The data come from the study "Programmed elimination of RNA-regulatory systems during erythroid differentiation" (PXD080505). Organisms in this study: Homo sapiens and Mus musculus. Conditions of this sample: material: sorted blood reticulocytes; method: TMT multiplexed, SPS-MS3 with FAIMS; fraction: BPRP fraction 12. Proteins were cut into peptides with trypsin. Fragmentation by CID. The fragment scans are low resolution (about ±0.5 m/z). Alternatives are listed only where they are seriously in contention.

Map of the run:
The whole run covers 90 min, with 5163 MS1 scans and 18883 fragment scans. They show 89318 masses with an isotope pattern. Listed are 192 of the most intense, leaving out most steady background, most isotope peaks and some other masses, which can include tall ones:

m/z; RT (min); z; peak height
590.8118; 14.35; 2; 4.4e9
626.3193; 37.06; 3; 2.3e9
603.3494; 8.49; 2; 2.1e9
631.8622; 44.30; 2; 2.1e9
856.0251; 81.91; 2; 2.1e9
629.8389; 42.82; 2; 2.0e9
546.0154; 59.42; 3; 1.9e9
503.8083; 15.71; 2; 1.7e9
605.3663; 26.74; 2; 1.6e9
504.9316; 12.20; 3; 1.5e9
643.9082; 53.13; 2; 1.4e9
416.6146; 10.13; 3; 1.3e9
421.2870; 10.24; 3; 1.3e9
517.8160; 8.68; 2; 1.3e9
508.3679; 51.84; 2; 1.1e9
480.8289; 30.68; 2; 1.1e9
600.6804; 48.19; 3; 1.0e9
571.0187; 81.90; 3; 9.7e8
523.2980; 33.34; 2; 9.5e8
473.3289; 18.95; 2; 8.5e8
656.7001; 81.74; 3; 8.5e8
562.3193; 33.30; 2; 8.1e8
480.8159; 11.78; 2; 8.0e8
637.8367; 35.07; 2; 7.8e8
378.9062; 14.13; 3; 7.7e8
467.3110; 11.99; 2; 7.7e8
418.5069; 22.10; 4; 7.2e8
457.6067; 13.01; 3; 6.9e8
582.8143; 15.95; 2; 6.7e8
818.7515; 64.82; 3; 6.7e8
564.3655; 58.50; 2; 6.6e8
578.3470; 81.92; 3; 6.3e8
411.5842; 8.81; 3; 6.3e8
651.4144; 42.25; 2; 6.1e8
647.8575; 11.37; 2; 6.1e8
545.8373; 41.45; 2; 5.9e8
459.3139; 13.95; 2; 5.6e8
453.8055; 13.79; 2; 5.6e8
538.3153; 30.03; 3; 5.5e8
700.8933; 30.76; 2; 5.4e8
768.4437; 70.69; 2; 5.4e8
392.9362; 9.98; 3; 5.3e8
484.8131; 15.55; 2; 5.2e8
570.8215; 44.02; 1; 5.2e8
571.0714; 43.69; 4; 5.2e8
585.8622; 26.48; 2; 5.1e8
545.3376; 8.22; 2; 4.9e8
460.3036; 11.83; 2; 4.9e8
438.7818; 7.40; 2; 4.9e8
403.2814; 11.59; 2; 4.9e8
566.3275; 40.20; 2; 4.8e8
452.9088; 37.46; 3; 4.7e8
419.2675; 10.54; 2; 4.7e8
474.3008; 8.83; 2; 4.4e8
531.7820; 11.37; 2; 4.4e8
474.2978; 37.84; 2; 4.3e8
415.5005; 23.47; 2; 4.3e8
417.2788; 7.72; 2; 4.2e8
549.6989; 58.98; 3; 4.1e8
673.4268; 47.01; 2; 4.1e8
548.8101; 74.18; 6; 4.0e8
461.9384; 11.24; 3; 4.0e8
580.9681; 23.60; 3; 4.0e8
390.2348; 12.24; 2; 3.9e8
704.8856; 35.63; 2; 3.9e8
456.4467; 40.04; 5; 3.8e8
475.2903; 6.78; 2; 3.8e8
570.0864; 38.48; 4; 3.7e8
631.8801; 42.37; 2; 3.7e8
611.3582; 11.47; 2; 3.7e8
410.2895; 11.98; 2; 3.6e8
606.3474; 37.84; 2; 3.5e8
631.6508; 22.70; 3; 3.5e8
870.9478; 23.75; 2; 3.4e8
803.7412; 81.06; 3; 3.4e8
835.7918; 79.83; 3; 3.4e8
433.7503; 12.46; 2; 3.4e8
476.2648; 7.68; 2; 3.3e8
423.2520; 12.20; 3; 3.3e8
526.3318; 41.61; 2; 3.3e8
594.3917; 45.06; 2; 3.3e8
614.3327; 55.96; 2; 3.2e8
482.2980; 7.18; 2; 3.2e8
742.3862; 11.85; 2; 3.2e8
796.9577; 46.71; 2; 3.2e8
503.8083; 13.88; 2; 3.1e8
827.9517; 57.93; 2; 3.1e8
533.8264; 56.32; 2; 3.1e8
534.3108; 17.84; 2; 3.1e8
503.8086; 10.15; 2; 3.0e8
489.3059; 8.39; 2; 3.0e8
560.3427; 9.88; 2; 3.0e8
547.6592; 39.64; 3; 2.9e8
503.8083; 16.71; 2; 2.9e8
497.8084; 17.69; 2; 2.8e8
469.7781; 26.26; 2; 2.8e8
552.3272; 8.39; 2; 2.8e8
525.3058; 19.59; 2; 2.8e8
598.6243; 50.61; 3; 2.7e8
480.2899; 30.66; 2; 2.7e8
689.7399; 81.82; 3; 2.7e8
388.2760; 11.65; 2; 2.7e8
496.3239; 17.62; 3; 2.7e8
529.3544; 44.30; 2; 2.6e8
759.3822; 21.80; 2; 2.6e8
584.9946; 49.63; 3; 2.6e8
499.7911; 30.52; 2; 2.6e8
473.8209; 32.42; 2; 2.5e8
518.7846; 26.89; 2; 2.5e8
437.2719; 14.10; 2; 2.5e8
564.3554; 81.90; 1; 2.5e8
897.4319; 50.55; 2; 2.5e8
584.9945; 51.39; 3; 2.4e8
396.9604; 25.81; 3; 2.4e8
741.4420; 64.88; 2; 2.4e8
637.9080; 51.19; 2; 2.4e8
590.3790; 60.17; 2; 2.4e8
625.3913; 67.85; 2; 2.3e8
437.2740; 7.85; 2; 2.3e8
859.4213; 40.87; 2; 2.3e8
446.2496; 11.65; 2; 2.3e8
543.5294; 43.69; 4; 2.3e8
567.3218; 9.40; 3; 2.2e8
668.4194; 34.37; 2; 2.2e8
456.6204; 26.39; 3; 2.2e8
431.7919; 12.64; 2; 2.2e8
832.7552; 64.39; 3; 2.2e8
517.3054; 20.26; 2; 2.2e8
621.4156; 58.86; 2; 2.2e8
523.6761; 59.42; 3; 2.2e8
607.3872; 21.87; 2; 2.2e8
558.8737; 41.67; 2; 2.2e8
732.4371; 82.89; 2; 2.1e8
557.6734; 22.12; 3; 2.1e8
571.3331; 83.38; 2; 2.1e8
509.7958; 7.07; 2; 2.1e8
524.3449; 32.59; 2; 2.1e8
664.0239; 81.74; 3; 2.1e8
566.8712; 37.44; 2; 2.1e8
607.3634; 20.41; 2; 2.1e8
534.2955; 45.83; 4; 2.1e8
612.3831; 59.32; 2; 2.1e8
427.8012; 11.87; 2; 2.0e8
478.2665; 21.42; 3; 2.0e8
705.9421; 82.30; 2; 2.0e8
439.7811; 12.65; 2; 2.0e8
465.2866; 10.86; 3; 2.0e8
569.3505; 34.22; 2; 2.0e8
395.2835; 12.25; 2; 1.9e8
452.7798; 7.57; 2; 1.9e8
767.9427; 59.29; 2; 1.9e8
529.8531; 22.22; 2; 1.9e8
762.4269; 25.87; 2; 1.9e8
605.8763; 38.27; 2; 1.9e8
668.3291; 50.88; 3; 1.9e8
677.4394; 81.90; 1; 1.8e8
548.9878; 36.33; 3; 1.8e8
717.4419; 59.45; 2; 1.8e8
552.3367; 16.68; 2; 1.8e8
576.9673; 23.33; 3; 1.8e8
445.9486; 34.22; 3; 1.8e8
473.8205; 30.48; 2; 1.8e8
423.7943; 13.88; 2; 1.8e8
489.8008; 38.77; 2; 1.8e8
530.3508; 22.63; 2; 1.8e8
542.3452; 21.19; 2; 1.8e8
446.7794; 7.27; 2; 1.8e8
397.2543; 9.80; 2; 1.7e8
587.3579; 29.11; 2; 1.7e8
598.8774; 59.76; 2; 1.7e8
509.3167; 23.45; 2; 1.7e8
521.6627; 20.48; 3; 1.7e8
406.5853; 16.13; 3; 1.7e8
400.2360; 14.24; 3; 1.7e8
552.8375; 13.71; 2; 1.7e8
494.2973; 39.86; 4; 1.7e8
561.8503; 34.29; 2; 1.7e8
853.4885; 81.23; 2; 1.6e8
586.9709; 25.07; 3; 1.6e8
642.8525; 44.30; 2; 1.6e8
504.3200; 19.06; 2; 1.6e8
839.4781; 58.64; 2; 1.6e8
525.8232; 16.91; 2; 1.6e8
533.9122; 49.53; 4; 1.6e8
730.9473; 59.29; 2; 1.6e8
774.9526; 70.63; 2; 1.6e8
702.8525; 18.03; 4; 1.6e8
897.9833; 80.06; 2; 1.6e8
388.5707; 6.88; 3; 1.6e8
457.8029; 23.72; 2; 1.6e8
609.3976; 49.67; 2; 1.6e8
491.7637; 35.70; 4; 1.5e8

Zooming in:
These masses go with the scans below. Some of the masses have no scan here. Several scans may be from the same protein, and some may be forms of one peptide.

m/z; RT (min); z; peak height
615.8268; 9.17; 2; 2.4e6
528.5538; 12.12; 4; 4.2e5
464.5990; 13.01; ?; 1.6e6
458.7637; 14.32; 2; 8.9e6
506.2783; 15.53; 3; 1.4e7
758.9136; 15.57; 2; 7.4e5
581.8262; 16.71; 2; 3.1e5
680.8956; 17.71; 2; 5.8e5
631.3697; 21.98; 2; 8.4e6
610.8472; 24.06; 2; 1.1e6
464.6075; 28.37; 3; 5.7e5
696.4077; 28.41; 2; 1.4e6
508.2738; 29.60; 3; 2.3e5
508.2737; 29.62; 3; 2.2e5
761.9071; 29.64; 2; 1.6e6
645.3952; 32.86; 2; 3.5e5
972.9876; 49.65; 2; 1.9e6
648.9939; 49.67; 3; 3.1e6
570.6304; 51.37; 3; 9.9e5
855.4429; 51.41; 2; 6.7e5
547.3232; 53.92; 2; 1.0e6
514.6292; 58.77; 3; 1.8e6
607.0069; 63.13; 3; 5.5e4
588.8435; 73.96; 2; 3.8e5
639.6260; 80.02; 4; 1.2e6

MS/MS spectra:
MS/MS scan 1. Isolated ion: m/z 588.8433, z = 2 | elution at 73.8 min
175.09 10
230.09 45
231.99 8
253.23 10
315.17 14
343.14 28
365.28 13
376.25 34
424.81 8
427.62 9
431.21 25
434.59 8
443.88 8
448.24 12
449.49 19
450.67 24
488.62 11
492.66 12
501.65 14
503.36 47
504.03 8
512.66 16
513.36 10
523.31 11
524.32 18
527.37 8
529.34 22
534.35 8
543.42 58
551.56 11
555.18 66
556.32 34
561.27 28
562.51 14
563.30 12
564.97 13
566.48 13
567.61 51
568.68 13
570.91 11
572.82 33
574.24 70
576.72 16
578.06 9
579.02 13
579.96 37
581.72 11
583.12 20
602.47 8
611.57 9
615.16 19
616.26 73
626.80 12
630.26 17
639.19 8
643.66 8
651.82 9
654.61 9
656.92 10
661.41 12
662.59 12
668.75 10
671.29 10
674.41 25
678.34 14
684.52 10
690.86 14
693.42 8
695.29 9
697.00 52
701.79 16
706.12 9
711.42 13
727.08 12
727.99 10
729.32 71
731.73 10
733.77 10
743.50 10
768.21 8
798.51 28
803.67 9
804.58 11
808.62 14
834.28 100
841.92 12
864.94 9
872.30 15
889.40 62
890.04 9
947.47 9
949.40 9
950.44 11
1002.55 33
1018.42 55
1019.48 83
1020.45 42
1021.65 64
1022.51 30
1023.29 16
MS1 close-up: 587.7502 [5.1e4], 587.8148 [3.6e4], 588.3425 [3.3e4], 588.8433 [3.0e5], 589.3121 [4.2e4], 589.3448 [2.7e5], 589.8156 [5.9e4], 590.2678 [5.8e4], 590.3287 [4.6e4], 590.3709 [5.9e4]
What it could be:
1. [TMT6plex]-LC[Carbamidomethyl]LLC[Carbamidomethyl]LR 0.40
2. [TMT6plex]-IC[Carbamidomethyl]LLC[Carbamidomethyl]IR 0.40
From: Tuberin (Tsc2, Q61037) (or a close relative)
Peak assignments under the best match: {"y1": 175.09, "a1": 315.17, "b1": 343.14, "y3": 448.24, "y4": 561.27, "precursor-H2O^2": 579.96, "b3": 616.26, "y5": 674.41, "b4": 729.32, "y6": 834.28, "b5": 889.40, "b6": 1002.55}

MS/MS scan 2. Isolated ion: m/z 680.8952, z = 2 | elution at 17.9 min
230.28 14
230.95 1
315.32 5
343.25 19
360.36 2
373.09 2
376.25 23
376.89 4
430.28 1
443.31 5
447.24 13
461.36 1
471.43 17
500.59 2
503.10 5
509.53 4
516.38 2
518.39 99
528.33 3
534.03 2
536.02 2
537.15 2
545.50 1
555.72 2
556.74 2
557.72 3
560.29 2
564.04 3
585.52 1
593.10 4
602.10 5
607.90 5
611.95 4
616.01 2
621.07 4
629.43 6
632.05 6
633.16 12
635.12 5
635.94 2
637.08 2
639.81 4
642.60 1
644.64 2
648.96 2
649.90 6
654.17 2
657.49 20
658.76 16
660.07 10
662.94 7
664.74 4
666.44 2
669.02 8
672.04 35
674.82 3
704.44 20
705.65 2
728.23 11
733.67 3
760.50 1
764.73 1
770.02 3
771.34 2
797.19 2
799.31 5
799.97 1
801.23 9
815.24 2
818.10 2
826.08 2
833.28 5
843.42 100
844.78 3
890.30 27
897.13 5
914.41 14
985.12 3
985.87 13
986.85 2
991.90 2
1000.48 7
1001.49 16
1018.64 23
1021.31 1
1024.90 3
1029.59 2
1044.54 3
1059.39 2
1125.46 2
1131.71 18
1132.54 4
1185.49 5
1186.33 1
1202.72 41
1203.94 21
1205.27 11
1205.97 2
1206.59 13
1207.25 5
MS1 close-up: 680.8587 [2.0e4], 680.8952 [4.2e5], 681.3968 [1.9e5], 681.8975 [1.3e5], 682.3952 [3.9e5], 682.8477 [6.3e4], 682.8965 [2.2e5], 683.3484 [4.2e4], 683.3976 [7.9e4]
What it could be:
1. [TMT6plex]-LQGEADAAK[TMT6plex] 0.99
From: Keratin, type II cytoskeletal 79 (KRT79, Q5XKE5, Homo sapiens) (or a close relative), a common contaminant
Peak assignments: {"a1": 315.32, "b1": 343.25, "y1": 376.25, "a2": 443.31, "y2": 447.24, "b2": 471.43, "y3": 518.39, "b3": 528.33, "y4": 633.16, "b4": 657.49, "precursor-H2O^2": 672.04, "y5": 704.44, "b5": 728.23, "b6": 843.42, "y7": 890.30, "b7": 914.41, "y8-H2O": 1000.48, "y8-NH3": 1001.49, "y8": 1018.64}

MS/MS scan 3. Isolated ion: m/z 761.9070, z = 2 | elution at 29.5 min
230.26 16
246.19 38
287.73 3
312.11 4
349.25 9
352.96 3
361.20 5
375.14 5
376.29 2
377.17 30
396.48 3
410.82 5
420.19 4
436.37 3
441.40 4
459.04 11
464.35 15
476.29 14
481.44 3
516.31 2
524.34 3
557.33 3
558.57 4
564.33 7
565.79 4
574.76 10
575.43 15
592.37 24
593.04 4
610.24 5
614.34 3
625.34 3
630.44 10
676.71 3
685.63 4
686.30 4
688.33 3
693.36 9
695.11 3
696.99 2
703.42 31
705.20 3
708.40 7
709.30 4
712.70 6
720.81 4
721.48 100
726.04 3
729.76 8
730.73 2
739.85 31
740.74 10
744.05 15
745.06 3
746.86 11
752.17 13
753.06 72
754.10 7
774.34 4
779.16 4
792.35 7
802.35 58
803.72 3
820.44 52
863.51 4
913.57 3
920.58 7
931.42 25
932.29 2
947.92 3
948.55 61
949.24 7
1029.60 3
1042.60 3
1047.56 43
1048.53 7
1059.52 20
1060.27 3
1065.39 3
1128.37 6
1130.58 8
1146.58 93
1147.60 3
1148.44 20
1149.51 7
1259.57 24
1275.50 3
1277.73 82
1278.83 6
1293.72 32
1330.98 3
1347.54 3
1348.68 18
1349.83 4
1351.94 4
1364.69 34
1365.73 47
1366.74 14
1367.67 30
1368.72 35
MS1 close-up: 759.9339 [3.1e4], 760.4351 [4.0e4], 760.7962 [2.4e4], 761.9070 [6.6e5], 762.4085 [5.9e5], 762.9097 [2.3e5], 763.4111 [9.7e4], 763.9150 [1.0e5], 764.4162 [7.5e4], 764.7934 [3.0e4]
What it could be:
1. [TMT6plex]-FSQEVQVTEAR 0.99
From: Ribonucleoside-diphosphate reductase subunit M2 (Rrm2, P11157)
Peak assignments: {"y2": 246.19, "a1": 349.25, "y3": 375.14, "b1": 377.17, "a2": 436.37, "b2": 464.35, "y4": 476.29, "y5-H2O": 557.33, "a3": 564.33, "y5 or b3-NH3": 575.43, "b3": 592.37, "a4": 693.36, "y6": 703.42, "b4": 721.48, "precursor-H2O^2": 753.06, "y7": 802.35, "b5": 820.44, "y8-H2O": 913.57, "y8 or b6-NH3": 931.42, "b6": 948.55, "b7-H2O": 1029.60, "y9-NH3": 1042.60, "b7": 1047.56, "b7 M+1": 1048.53, "y9": 1059.52, "b8-H2O": 1130.58, "y10": 1146.58, "y10 M+1": 1147.60, "b9-H2O": 1259.57, "b9": 1277.73, "b9 M+1": 1278.83, "b10": 1348.68, "b10 M+1": 1349.83}

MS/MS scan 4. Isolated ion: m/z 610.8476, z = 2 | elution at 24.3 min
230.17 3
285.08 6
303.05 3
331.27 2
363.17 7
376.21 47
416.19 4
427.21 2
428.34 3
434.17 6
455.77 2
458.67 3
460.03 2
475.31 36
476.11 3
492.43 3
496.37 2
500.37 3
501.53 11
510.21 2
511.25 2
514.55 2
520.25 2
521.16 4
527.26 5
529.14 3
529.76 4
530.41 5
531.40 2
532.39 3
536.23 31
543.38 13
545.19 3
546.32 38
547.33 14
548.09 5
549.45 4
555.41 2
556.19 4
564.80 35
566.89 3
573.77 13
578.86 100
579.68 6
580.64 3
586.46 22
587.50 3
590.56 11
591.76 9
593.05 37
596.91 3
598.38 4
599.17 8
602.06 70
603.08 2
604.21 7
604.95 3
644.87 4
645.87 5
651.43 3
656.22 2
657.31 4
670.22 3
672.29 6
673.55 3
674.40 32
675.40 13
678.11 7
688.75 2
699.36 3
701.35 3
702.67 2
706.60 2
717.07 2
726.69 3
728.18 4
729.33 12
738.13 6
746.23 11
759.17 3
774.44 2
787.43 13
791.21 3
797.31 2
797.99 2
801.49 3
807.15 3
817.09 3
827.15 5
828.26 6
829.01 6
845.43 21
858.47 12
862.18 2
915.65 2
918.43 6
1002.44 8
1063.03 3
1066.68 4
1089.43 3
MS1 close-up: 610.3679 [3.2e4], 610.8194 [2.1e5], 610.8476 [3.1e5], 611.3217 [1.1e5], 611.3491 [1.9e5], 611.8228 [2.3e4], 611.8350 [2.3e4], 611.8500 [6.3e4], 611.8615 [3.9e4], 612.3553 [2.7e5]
What it could be:
1. NSTMIQAVK[TMT6plex] 0.99
From: mRNA-decapping enzyme 1A (Dcp1a, Q91YD3)
Peak assignments: {"b3-H2O": 285.08, "b3": 303.05, "y1": 376.21, "b4-H2O": 416.19, "b4": 434.17, "y2": 475.31, "y7-H2O^2": 501.53, "y3": 546.32, "y3 M+1": 547.33, "precursor-H2O^2": 602.06, "y4": 674.40, "y4 M+1": 675.40, "b7-NH3": 729.33, "b7": 746.23, "y5": 787.43, "b8": 845.43, "y6": 918.43}

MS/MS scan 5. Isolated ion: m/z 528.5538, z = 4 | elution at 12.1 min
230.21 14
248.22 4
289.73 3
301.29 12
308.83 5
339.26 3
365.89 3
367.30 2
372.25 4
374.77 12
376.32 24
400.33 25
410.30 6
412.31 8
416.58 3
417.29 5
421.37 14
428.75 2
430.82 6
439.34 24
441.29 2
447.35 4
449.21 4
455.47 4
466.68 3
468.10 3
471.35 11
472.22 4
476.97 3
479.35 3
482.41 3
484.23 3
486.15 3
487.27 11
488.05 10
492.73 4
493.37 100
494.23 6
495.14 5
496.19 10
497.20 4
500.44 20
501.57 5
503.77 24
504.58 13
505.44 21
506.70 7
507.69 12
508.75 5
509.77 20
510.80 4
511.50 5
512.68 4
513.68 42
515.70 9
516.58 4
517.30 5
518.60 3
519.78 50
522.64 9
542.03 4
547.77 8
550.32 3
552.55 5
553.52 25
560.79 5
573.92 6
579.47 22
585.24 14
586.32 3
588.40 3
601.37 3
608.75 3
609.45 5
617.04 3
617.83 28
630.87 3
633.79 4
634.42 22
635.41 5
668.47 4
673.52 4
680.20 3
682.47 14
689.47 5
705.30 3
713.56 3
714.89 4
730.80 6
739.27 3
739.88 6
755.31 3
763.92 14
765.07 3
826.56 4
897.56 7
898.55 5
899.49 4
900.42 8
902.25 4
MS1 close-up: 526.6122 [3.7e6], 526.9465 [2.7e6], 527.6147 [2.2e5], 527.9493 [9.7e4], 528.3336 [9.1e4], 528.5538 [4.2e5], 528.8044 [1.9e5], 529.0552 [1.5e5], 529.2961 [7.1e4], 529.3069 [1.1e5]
What it could be:
1. K[TMT6plex]LNYEENK[TMT6plex]EEK[TMT6plex] 0.85
2. [TMT6plex]-KLNYEENK[TMT6plex]EEK[TMT6plex] 0.10
From: Structural maintenance of chromosomes protein 2 (Smc2, Q8CG48)
Peak assignments under the best match: {"b4^2": 374.77, "y1": 376.32, "b5^2": 439.34, "b2": 471.35, "b2 M+1": 472.22, "b8^3": 493.37, "b6^2": 503.77, "y2": 505.44, "y8^3": 509.77, "y9^3": 547.77, "y5^2": 553.52, "y6^2": 617.83, "y3": 634.42, "y3 M+1": 635.41, "y7^2": 682.47, "y8^2": 763.92}

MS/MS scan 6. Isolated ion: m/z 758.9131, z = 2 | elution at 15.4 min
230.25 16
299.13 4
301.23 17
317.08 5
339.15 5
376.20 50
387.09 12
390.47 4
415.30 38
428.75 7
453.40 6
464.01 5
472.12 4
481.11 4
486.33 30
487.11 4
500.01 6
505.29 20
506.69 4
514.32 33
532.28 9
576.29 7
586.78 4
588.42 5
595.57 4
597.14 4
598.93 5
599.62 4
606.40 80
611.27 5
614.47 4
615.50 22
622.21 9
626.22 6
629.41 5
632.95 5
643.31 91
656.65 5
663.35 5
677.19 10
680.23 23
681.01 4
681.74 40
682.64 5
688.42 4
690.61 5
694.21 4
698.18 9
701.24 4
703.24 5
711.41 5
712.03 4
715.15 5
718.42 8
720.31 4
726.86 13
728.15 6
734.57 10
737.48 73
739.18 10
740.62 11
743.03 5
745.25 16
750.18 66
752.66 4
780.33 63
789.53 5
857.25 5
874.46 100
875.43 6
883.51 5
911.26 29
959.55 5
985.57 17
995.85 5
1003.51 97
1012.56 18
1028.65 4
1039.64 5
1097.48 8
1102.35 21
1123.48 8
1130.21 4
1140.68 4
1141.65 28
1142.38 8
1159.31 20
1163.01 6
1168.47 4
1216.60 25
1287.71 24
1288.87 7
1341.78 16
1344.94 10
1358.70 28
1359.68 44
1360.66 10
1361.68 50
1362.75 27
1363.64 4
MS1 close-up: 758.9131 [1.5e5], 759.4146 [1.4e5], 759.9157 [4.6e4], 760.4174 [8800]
What it could be:
1. [TMT6plex]-ANVEHMTEK[TMT6plex] 0.99
From: ATP-dependent 6-phosphofructokinase, liver type (Pfkl, P12382)
Peak assignments: {"b1": 301.23, "y1": 376.20, "a2": 387.09, "b2": 415.30, "a3": 486.33, "y2": 505.29, "b3": 514.32, "y3-H2O": 588.42, "y3": 606.40, "b4": 643.31, "y4-NH3": 720.31, "y4": 737.48, "precursor-H2O^2": 750.18, "b5": 780.33, "y5": 874.46, "y5 M+1": 875.43, "b6": 911.26, "y6-H2O": 985.57, "y6": 1003.51, "b7": 1012.56, "y7": 1102.35, "b8-H2O": 1123.48, "b8": 1141.65, "y8": 1216.60}

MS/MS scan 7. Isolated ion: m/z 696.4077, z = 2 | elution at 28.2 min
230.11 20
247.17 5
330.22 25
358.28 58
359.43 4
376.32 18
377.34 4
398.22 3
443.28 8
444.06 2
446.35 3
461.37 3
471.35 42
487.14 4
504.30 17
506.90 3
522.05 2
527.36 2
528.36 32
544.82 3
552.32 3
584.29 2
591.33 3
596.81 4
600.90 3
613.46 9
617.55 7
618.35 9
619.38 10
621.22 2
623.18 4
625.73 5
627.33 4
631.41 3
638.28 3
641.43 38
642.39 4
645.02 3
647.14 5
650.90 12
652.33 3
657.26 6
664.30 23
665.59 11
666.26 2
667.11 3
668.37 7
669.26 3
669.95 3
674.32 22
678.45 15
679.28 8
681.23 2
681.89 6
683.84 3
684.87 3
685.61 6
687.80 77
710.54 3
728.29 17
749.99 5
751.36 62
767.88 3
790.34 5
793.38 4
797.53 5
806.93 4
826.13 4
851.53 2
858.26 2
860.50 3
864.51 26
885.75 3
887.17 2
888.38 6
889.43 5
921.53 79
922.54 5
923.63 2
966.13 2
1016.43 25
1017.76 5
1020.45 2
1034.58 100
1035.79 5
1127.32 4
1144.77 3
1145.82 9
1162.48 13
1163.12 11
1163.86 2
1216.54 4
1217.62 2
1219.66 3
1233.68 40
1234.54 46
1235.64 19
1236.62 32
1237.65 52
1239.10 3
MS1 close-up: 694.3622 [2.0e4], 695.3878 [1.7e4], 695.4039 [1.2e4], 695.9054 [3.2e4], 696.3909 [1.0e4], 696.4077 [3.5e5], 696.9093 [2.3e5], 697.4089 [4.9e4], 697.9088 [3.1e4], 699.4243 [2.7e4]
What it could be:
1. [TMT6plex]-QLGLSC[Carbamidomethyl]QK[TMT6plex] 0.99
From: Aminoacylase-1 (Acy1, Q99JW2)
Peak assignments: {"a1": 330.22, "b1": 358.28, "b1 M+1": 359.43, "y1": 376.32, "y1 M+1": 377.34, "a2": 443.28, "b2": 471.35, "y2": 504.30, "b3": 528.36, "a4": 613.46, "b4": 641.43, "b4 M+1": 642.39, "y3": 664.30, "precursor-H2O^2": 687.80, "b5-H2O": 710.54, "y4": 751.36, "a6": 860.50, "y5": 864.51, "y6": 921.53, "y6 M+1": 922.54, "b7": 1016.43, "y7": 1034.58}

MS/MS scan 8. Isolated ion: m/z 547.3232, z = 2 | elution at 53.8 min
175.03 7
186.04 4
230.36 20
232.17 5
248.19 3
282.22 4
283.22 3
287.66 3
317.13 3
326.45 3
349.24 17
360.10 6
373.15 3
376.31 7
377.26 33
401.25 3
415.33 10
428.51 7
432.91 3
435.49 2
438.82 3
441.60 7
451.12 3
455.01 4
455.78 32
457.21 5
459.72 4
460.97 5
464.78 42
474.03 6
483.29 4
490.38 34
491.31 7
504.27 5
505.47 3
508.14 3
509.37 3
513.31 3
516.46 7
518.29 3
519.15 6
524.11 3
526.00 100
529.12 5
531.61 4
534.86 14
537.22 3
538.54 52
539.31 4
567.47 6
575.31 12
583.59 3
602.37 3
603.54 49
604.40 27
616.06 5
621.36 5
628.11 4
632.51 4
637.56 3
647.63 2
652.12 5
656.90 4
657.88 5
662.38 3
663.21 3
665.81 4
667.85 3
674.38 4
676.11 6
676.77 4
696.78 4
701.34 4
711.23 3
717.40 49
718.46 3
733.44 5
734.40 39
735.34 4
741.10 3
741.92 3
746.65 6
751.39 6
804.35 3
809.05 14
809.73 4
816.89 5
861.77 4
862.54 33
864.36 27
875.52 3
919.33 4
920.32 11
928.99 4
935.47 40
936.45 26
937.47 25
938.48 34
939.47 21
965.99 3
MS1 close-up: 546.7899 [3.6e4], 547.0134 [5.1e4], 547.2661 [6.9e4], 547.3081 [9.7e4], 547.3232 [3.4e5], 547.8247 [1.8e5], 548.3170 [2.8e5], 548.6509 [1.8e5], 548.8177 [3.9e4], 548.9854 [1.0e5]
What it could be:
1. [TMT6plex]-FLIMQGR 0.98
From: Structural maintenance of chromosomes protein 2 (Smc2, Q8CG48)
Peak assignments: {"y2": 232.17, "a1": 349.24, "b1": 377.26, "b2": 490.38, "precursor-H2O^2": 538.54, "a3": 575.31, "b3": 603.54, "y5": 604.40, "y6": 717.40, "y6 M+1": 718.46, "b4": 734.40, "b4 M+1": 735.34, "b5": 862.54}

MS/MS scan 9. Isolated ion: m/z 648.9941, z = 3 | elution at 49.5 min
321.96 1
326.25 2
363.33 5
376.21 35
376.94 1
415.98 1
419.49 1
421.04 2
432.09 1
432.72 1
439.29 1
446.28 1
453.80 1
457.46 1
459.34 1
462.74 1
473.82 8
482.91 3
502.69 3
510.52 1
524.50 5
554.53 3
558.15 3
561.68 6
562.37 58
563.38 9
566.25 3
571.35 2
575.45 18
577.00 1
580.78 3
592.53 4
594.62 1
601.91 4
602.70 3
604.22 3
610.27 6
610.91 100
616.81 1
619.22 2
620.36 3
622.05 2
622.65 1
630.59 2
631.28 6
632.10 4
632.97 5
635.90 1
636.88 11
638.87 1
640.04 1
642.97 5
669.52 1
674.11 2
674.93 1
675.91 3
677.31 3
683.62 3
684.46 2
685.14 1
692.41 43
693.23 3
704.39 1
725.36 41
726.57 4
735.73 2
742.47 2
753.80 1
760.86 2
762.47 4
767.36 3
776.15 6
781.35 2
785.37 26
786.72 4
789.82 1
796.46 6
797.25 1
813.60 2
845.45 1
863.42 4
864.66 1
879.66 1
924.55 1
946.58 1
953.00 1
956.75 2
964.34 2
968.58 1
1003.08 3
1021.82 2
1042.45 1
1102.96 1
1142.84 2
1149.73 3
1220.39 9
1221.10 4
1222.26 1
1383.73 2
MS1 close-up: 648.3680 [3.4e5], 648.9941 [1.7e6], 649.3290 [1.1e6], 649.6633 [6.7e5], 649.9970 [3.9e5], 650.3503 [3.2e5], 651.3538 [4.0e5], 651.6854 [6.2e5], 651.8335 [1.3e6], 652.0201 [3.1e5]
What it could be:
1. [TMT6plex]-WGC[Carbamidomethyl]ETTGQAYWK[TMT6plex] 0.99
From: MLV-related proviral Env polyprotein (P10404)
Peak assignments: {"y3^2": 363.33, "y1": 376.21, "b6-H2O^2": 473.82, "y2": 562.37, "y2 M+1": 563.38, "b8-H2O^2": 566.25, "b8^2": 575.45, "y8^2": 592.53, "b9-H2O^2": 601.91, "b9^2": 610.91, "b10^2": 692.41, "y3": 725.36, "b4": 762.47, "b11^2": 785.37, "y4": 796.46, "b5": 863.42, "b9": 1220.39, "b10": 1383.73}

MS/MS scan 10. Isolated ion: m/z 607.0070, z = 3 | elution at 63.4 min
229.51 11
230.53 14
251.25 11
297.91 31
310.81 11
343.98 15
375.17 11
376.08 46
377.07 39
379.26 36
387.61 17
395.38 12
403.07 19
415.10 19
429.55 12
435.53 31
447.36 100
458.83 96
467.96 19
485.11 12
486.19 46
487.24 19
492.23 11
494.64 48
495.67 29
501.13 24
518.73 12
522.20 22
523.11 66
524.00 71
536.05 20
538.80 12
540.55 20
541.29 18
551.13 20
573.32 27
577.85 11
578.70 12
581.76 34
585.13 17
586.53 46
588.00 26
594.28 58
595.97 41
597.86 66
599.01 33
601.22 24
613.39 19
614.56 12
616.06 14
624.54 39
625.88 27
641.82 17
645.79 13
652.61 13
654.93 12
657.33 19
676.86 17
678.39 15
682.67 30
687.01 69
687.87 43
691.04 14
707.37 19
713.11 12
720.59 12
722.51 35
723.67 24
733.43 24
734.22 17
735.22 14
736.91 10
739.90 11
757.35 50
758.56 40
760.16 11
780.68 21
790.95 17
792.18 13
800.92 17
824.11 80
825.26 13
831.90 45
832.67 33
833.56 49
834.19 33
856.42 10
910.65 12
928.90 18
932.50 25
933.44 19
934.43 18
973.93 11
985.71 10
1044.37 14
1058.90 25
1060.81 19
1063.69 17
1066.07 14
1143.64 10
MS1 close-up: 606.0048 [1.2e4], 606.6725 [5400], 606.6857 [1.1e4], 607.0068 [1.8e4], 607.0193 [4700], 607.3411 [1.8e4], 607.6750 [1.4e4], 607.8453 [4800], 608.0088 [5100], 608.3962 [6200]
What it could be:
1. [TMT6plex]-GGLYIVTEYM[Oxidation]AK[TMT6plex] 0.99
From: Tyrosine-protein kinase CSK (Csk, P41241)
Peak assignments: {"y1": 376.08, "y4^2": 379.26, "y2": 447.36, "y6^2": 494.64, "y3": 594.28, "precursor-H2O^3": 601.22, "b9^2": 613.39, "b10^2": 687.01, "b11^2": 722.51, "b5": 733.43, "y4": 757.35}

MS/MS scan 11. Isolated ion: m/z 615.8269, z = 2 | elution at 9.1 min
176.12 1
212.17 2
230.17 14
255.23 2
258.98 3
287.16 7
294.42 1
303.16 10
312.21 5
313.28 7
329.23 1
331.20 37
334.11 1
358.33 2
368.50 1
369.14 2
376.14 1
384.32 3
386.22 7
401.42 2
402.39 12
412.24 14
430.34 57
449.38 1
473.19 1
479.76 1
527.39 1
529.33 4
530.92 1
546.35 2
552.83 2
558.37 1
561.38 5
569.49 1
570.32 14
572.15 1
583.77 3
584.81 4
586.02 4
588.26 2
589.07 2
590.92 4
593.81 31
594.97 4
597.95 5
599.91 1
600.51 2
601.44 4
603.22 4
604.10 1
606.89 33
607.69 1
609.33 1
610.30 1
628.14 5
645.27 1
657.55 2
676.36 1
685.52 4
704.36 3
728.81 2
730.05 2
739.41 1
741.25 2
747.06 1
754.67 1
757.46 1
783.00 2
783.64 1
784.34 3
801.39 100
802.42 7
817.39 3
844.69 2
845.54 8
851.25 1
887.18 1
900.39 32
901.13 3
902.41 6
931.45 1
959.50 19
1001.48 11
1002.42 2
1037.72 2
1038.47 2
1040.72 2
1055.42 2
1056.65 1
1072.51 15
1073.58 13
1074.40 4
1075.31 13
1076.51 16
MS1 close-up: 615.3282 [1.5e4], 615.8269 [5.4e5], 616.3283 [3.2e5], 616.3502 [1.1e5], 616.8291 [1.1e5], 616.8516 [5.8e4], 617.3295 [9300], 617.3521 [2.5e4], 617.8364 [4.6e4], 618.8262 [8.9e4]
What it could be:
1. [TMT6plex]-TVPTGC[Carbamidomethyl]GGPR 0.99
From: MLV-related proviral Env polyprotein (P10404)
Peak assignments: {"y2-NH3": 255.23, "a1": 303.16, "y3-NH3": 312.21, "b1": 331.20, "y4-NH3": 369.14, "y4": 386.22, "a2": 402.39, "b2-H2O": 412.24, "b2": 430.34, "y5-NH3": 529.33, "y6": 603.22, "y6 M+1": 604.10, "precursor-H2O^2": 606.89, "b5": 685.52, "y7": 704.36, "y8-NH3": 784.34, "y8": 801.39, "y8 M+1": 802.42, "b6": 845.54, "y9": 900.39, "b7": 902.41, "b8": 959.50}

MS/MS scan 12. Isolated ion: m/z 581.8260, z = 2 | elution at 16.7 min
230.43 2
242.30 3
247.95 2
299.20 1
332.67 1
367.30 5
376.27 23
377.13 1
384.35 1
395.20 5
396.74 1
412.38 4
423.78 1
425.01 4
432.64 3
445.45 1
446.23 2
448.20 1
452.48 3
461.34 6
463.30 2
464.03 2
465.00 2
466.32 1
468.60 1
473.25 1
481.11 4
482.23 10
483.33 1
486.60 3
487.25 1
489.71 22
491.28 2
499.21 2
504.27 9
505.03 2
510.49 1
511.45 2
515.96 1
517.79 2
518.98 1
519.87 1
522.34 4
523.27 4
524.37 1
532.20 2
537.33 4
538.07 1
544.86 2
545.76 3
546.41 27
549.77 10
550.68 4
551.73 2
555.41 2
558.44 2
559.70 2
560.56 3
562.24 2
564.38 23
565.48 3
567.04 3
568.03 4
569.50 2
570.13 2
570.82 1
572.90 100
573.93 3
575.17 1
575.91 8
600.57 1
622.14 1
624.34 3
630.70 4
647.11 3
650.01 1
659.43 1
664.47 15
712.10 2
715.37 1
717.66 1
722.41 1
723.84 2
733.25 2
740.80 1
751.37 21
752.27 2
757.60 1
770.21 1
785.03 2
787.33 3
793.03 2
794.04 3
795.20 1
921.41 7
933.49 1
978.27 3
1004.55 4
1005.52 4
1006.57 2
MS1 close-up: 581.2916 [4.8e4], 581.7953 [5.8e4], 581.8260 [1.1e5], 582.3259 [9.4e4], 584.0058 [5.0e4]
Compared with scan 7, the neutral mass is about 229.16 Da lighter. Recurring here: that scan's y1, y2, y3, y4 and y6. Shifted by that mass: scan 7's b2 to 242.30, b4 to 412.38, b7 to 787.33.
What it could be:
1. QLGLSC[Carbamidomethyl]QK[TMT6plex] 0.99
From: Aminoacylase-1 (Acy1, Q99JW2)
Peak assignments: {"b2": 242.30, "y1": 376.27, "y1 M+1": 377.13, "b4-NH3": 395.20, "b4": 412.38, "b5-NH3": 482.23, "b5-NH3 M+1": 483.33, "b5": 499.21, "y2": 504.27, "precursor-H2O^2": 572.90, "y3": 664.47, "y4": 751.37, "y4 M+1": 752.27, "b7": 787.33, "y6": 921.41}

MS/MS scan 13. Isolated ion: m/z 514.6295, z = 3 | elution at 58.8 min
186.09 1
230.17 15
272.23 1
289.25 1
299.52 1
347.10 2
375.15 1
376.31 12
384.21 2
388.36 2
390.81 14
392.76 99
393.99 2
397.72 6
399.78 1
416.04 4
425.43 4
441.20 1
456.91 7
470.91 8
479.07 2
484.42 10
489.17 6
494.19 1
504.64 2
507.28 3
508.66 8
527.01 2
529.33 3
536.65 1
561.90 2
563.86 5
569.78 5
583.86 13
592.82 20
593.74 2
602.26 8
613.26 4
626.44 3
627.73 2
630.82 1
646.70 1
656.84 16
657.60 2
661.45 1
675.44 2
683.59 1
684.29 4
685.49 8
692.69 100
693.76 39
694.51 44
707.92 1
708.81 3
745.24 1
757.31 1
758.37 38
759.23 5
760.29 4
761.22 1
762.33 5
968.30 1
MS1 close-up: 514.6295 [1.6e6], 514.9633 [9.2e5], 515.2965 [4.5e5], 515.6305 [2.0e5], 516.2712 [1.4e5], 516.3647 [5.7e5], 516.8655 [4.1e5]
What it could be:
1. [TMT6plex]-SVLGGDC[Carbamidomethyl]LLK[TMT6plex] with a sodium ion in place of a proton (+21.982 Da) (unlocalised) 0.40
From: Tyrosine-protein kinase CSK (Csk, P41241), if the peptide is right
Peak assignments: {"y1": 376.31, "b6^2": 390.81, "b2": 416.04, "b7^2": 470.91, "y2": 489.17, "y7^2": 507.28, "precursor-H2O^3": 508.66, "b3": 529.33, "y8^2": 563.86, "b9^2": 583.86, "y3": 602.26, "y9^2": 613.26, "y4": 762.33}

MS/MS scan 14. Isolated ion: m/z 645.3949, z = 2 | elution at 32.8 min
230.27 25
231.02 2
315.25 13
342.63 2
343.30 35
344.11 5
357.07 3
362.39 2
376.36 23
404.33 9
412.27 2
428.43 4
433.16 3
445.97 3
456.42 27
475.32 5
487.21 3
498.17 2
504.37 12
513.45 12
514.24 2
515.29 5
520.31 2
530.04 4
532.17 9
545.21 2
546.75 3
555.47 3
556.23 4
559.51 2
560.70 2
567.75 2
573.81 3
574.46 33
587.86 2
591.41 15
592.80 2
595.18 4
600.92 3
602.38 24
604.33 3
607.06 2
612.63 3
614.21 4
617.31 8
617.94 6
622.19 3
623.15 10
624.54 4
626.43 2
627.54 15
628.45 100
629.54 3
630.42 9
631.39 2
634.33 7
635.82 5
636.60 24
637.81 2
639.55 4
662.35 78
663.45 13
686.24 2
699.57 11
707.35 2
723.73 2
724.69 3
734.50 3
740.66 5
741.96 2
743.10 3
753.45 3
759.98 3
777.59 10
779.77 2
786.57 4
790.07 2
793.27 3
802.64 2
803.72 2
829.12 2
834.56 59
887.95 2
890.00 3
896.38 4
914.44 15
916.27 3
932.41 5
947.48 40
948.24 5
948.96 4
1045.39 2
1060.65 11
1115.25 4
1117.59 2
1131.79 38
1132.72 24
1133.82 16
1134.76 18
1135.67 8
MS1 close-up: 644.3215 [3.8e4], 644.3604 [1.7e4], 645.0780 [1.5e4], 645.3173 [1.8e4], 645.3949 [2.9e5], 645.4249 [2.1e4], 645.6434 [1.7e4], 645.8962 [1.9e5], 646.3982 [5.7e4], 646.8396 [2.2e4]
What it could be:
1. [TMT6plex]-LLGDASQK[TMT6plex] 0.99
From: mRNA-decapping enzyme 1A (Dcp1a, Q91YD3)
Peak assignments: {"a1": 315.25, "b1": 343.30, "y1": 376.36, "a2": 428.43, "b2": 456.42, "y2": 504.37, "b3": 513.45, "y3": 591.41, "b4": 628.45, "b4 M+1": 629.54, "precursor-H2O^2": 636.60, "y4": 662.35, "y4 M+1": 663.45, "b5": 699.57, "y5": 777.59, "b6": 786.57, "y6": 834.56, "b7": 914.44, "y7": 947.48}

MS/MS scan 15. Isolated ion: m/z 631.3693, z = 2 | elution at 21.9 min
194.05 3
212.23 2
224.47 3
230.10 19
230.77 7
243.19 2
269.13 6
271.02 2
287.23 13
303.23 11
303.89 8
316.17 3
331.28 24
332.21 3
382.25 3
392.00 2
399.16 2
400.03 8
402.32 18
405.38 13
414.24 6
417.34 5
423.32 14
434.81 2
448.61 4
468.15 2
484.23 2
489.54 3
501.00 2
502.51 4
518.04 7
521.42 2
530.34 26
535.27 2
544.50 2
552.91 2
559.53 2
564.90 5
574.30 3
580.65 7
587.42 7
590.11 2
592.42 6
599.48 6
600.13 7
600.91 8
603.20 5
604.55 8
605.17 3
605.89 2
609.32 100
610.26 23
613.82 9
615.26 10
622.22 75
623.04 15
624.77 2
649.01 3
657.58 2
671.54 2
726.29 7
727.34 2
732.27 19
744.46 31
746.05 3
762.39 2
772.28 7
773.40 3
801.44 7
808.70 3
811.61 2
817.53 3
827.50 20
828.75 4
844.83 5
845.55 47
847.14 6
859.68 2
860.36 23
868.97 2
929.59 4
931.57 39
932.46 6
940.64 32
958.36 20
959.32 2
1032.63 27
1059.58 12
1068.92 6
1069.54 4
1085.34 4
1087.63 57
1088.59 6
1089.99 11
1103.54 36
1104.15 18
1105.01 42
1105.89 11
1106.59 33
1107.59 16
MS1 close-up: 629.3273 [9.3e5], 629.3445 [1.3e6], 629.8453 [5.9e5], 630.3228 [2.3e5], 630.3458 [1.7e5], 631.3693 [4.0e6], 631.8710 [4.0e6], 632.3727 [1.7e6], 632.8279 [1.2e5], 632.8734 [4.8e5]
What it could be:
1. [TMT6plex]-TAQTLTIER 0.99
From: Septin-1 (Septin1, P42209)
Peak assignments: {"y2-NH3": 287.23, "a1": 303.23, "b1": 331.28, "b2": 402.32, "y3": 417.34, "b3": 530.34, "precursor-H2O^2": 622.22, "b5": 744.46, "a6": 817.53, "b6-H2O": 827.50, "b6": 845.55, "y7": 860.36, "y8": 931.57, "y8 M+1": 932.46, "b7-H2O": 940.64, "b8-H2O": 1069.54, "b8": 1087.63, "b8 M+1": 1088.59}

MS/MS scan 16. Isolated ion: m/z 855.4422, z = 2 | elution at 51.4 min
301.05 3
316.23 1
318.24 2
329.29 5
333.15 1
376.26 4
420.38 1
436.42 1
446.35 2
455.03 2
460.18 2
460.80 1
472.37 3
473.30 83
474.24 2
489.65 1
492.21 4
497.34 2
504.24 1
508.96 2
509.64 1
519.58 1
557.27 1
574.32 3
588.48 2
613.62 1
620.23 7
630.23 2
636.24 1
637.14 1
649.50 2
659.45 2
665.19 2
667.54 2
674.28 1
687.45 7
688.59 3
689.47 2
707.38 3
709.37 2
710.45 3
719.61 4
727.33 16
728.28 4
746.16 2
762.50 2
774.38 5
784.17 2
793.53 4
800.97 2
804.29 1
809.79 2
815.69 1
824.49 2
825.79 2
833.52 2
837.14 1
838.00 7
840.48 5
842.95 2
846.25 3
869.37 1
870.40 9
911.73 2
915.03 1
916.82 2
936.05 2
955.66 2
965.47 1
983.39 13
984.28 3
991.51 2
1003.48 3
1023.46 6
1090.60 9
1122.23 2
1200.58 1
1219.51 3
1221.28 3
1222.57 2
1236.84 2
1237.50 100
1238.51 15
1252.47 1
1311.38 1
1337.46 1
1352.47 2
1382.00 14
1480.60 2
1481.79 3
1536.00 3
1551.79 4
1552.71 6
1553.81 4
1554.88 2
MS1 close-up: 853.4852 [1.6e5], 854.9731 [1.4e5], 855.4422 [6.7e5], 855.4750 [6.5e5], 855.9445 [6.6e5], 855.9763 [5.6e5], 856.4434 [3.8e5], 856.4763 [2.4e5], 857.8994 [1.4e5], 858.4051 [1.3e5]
What it could be:
1. [TMT6plex]-MVNLSGC[Carbamidomethyl]MDPK[TMT6plex] 0.95
From: Ubiquitin-like modifier-activating enzyme ATG7 (Atg7, Q9D906)
Peak assignments: {"y1": 376.26, "y2": 473.30, "y2 M+1": 474.24, "b3": 574.32, "b4": 687.45, "b4 M+1": 688.59, "b5": 774.38, "y7": 1023.46, "b9-H2O": 1219.51, "b9": 1237.50, "b9 M+1": 1238.51}

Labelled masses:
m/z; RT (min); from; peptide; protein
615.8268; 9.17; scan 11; [TMT6plex]-TVPTGC[Carbamidomethyl]GGPR; MLV-related proviral Env polyprotein (P10404)
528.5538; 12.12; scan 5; K[TMT6plex]LNYEENK[TMT6plex]EEK[TMT6plex] (site uncertain); Smc2
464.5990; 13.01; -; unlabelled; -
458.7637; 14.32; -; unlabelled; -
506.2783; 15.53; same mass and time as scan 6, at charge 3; [TMT6plex]-ANVEHMTEK[TMT6plex]; Pfkl
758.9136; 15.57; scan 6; [TMT6plex]-ANVEHMTEK[TMT6plex]; Pfkl
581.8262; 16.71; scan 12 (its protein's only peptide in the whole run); QLGLSC[Carbamidomethyl]QK[TMT6plex]; Acy1 (rests on one peptide)
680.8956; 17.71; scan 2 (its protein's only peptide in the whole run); [TMT6plex]-LQGEADAAK[TMT6plex]; KRT79 of Homo sapiens (or a close relative), a contaminant (rests on one peptide)
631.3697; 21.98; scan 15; [TMT6plex]-TAQTLTIER; Septin1
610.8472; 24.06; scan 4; NSTMIQAVK[TMT6plex]; Dcp1a
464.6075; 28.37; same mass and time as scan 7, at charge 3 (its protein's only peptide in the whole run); [TMT6plex]-QLGLSC[Carbamidomethyl]QK[TMT6plex]; Acy1 (rests on one peptide)
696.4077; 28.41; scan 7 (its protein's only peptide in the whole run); [TMT6plex]-QLGLSC[Carbamidomethyl]QK[TMT6plex]; Acy1 (rests on one peptide)
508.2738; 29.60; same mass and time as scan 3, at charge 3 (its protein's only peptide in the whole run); [TMT6plex]-FSQEVQVTEAR; Rrm2 (rests on one peptide)
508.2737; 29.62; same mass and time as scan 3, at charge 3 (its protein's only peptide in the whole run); [TMT6plex]-FSQEVQVTEAR; Rrm2 (rests on one peptide)
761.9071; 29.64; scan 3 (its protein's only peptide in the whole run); [TMT6plex]-FSQEVQVTEAR; Rrm2 (rests on one peptide)
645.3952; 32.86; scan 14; [TMT6plex]-LLGDASQK[TMT6plex]; Dcp1a
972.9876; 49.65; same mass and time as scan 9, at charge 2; [TMT6plex]-WGC[Carbamidomethyl]ETTGQAYWK[TMT6plex]; MLV-related proviral Env polyprotein (P10404)
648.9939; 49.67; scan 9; [TMT6plex]-WGC[Carbamidomethyl]ETTGQAYWK[TMT6plex]; MLV-related proviral Env polyprotein (P10404)
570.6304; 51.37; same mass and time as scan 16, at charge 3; [TMT6plex]-MVNLSGC[Carbamidomethyl]MDPK[TMT6plex]; Atg7
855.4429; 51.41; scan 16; [TMT6plex]-MVNLSGC[Carbamidomethyl]MDPK[TMT6plex]; Atg7
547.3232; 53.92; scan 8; [TMT6plex]-FLIMQGR; Smc2
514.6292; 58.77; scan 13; [TMT6plex]-SVLGGDC[Carbamidomethyl]LLK[TMT6plex] + a sodium ion in place of a proton (+21.982 Da) (site open) (only a guess); Csk, if the peptide is right
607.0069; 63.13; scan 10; [TMT6plex]-GGLYIVTEYM[Oxidation]AK[TMT6plex]; Csk
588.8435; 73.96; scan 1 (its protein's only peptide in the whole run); [TMT6plex]-LC[Carbamidomethyl]LLC[Carbamidomethyl]LR (I or L uncertain); Tsc2 (or a close relative) (rests on one peptide)
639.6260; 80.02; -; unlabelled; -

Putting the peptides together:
- Scans 4 and 14: 2 peptides of mRNA-decapping enzyme 1A (Dcp1a, Q91YD3). These scans cover residues 265-272 and 357-365 of its 602 residues.
- Scans 5 and 8: 2 peptides of Structural maintenance of chromosomes protein 2 (Smc2, Q8CG48). These scans cover residues 143-149 and 467-477 of its 1191 residues.
- Scans 9 and 11: 2 peptides of MLV-related proviral Env polyprotein (P10404). These scans cover residues 113-122 and 129-140 of its 641 residues.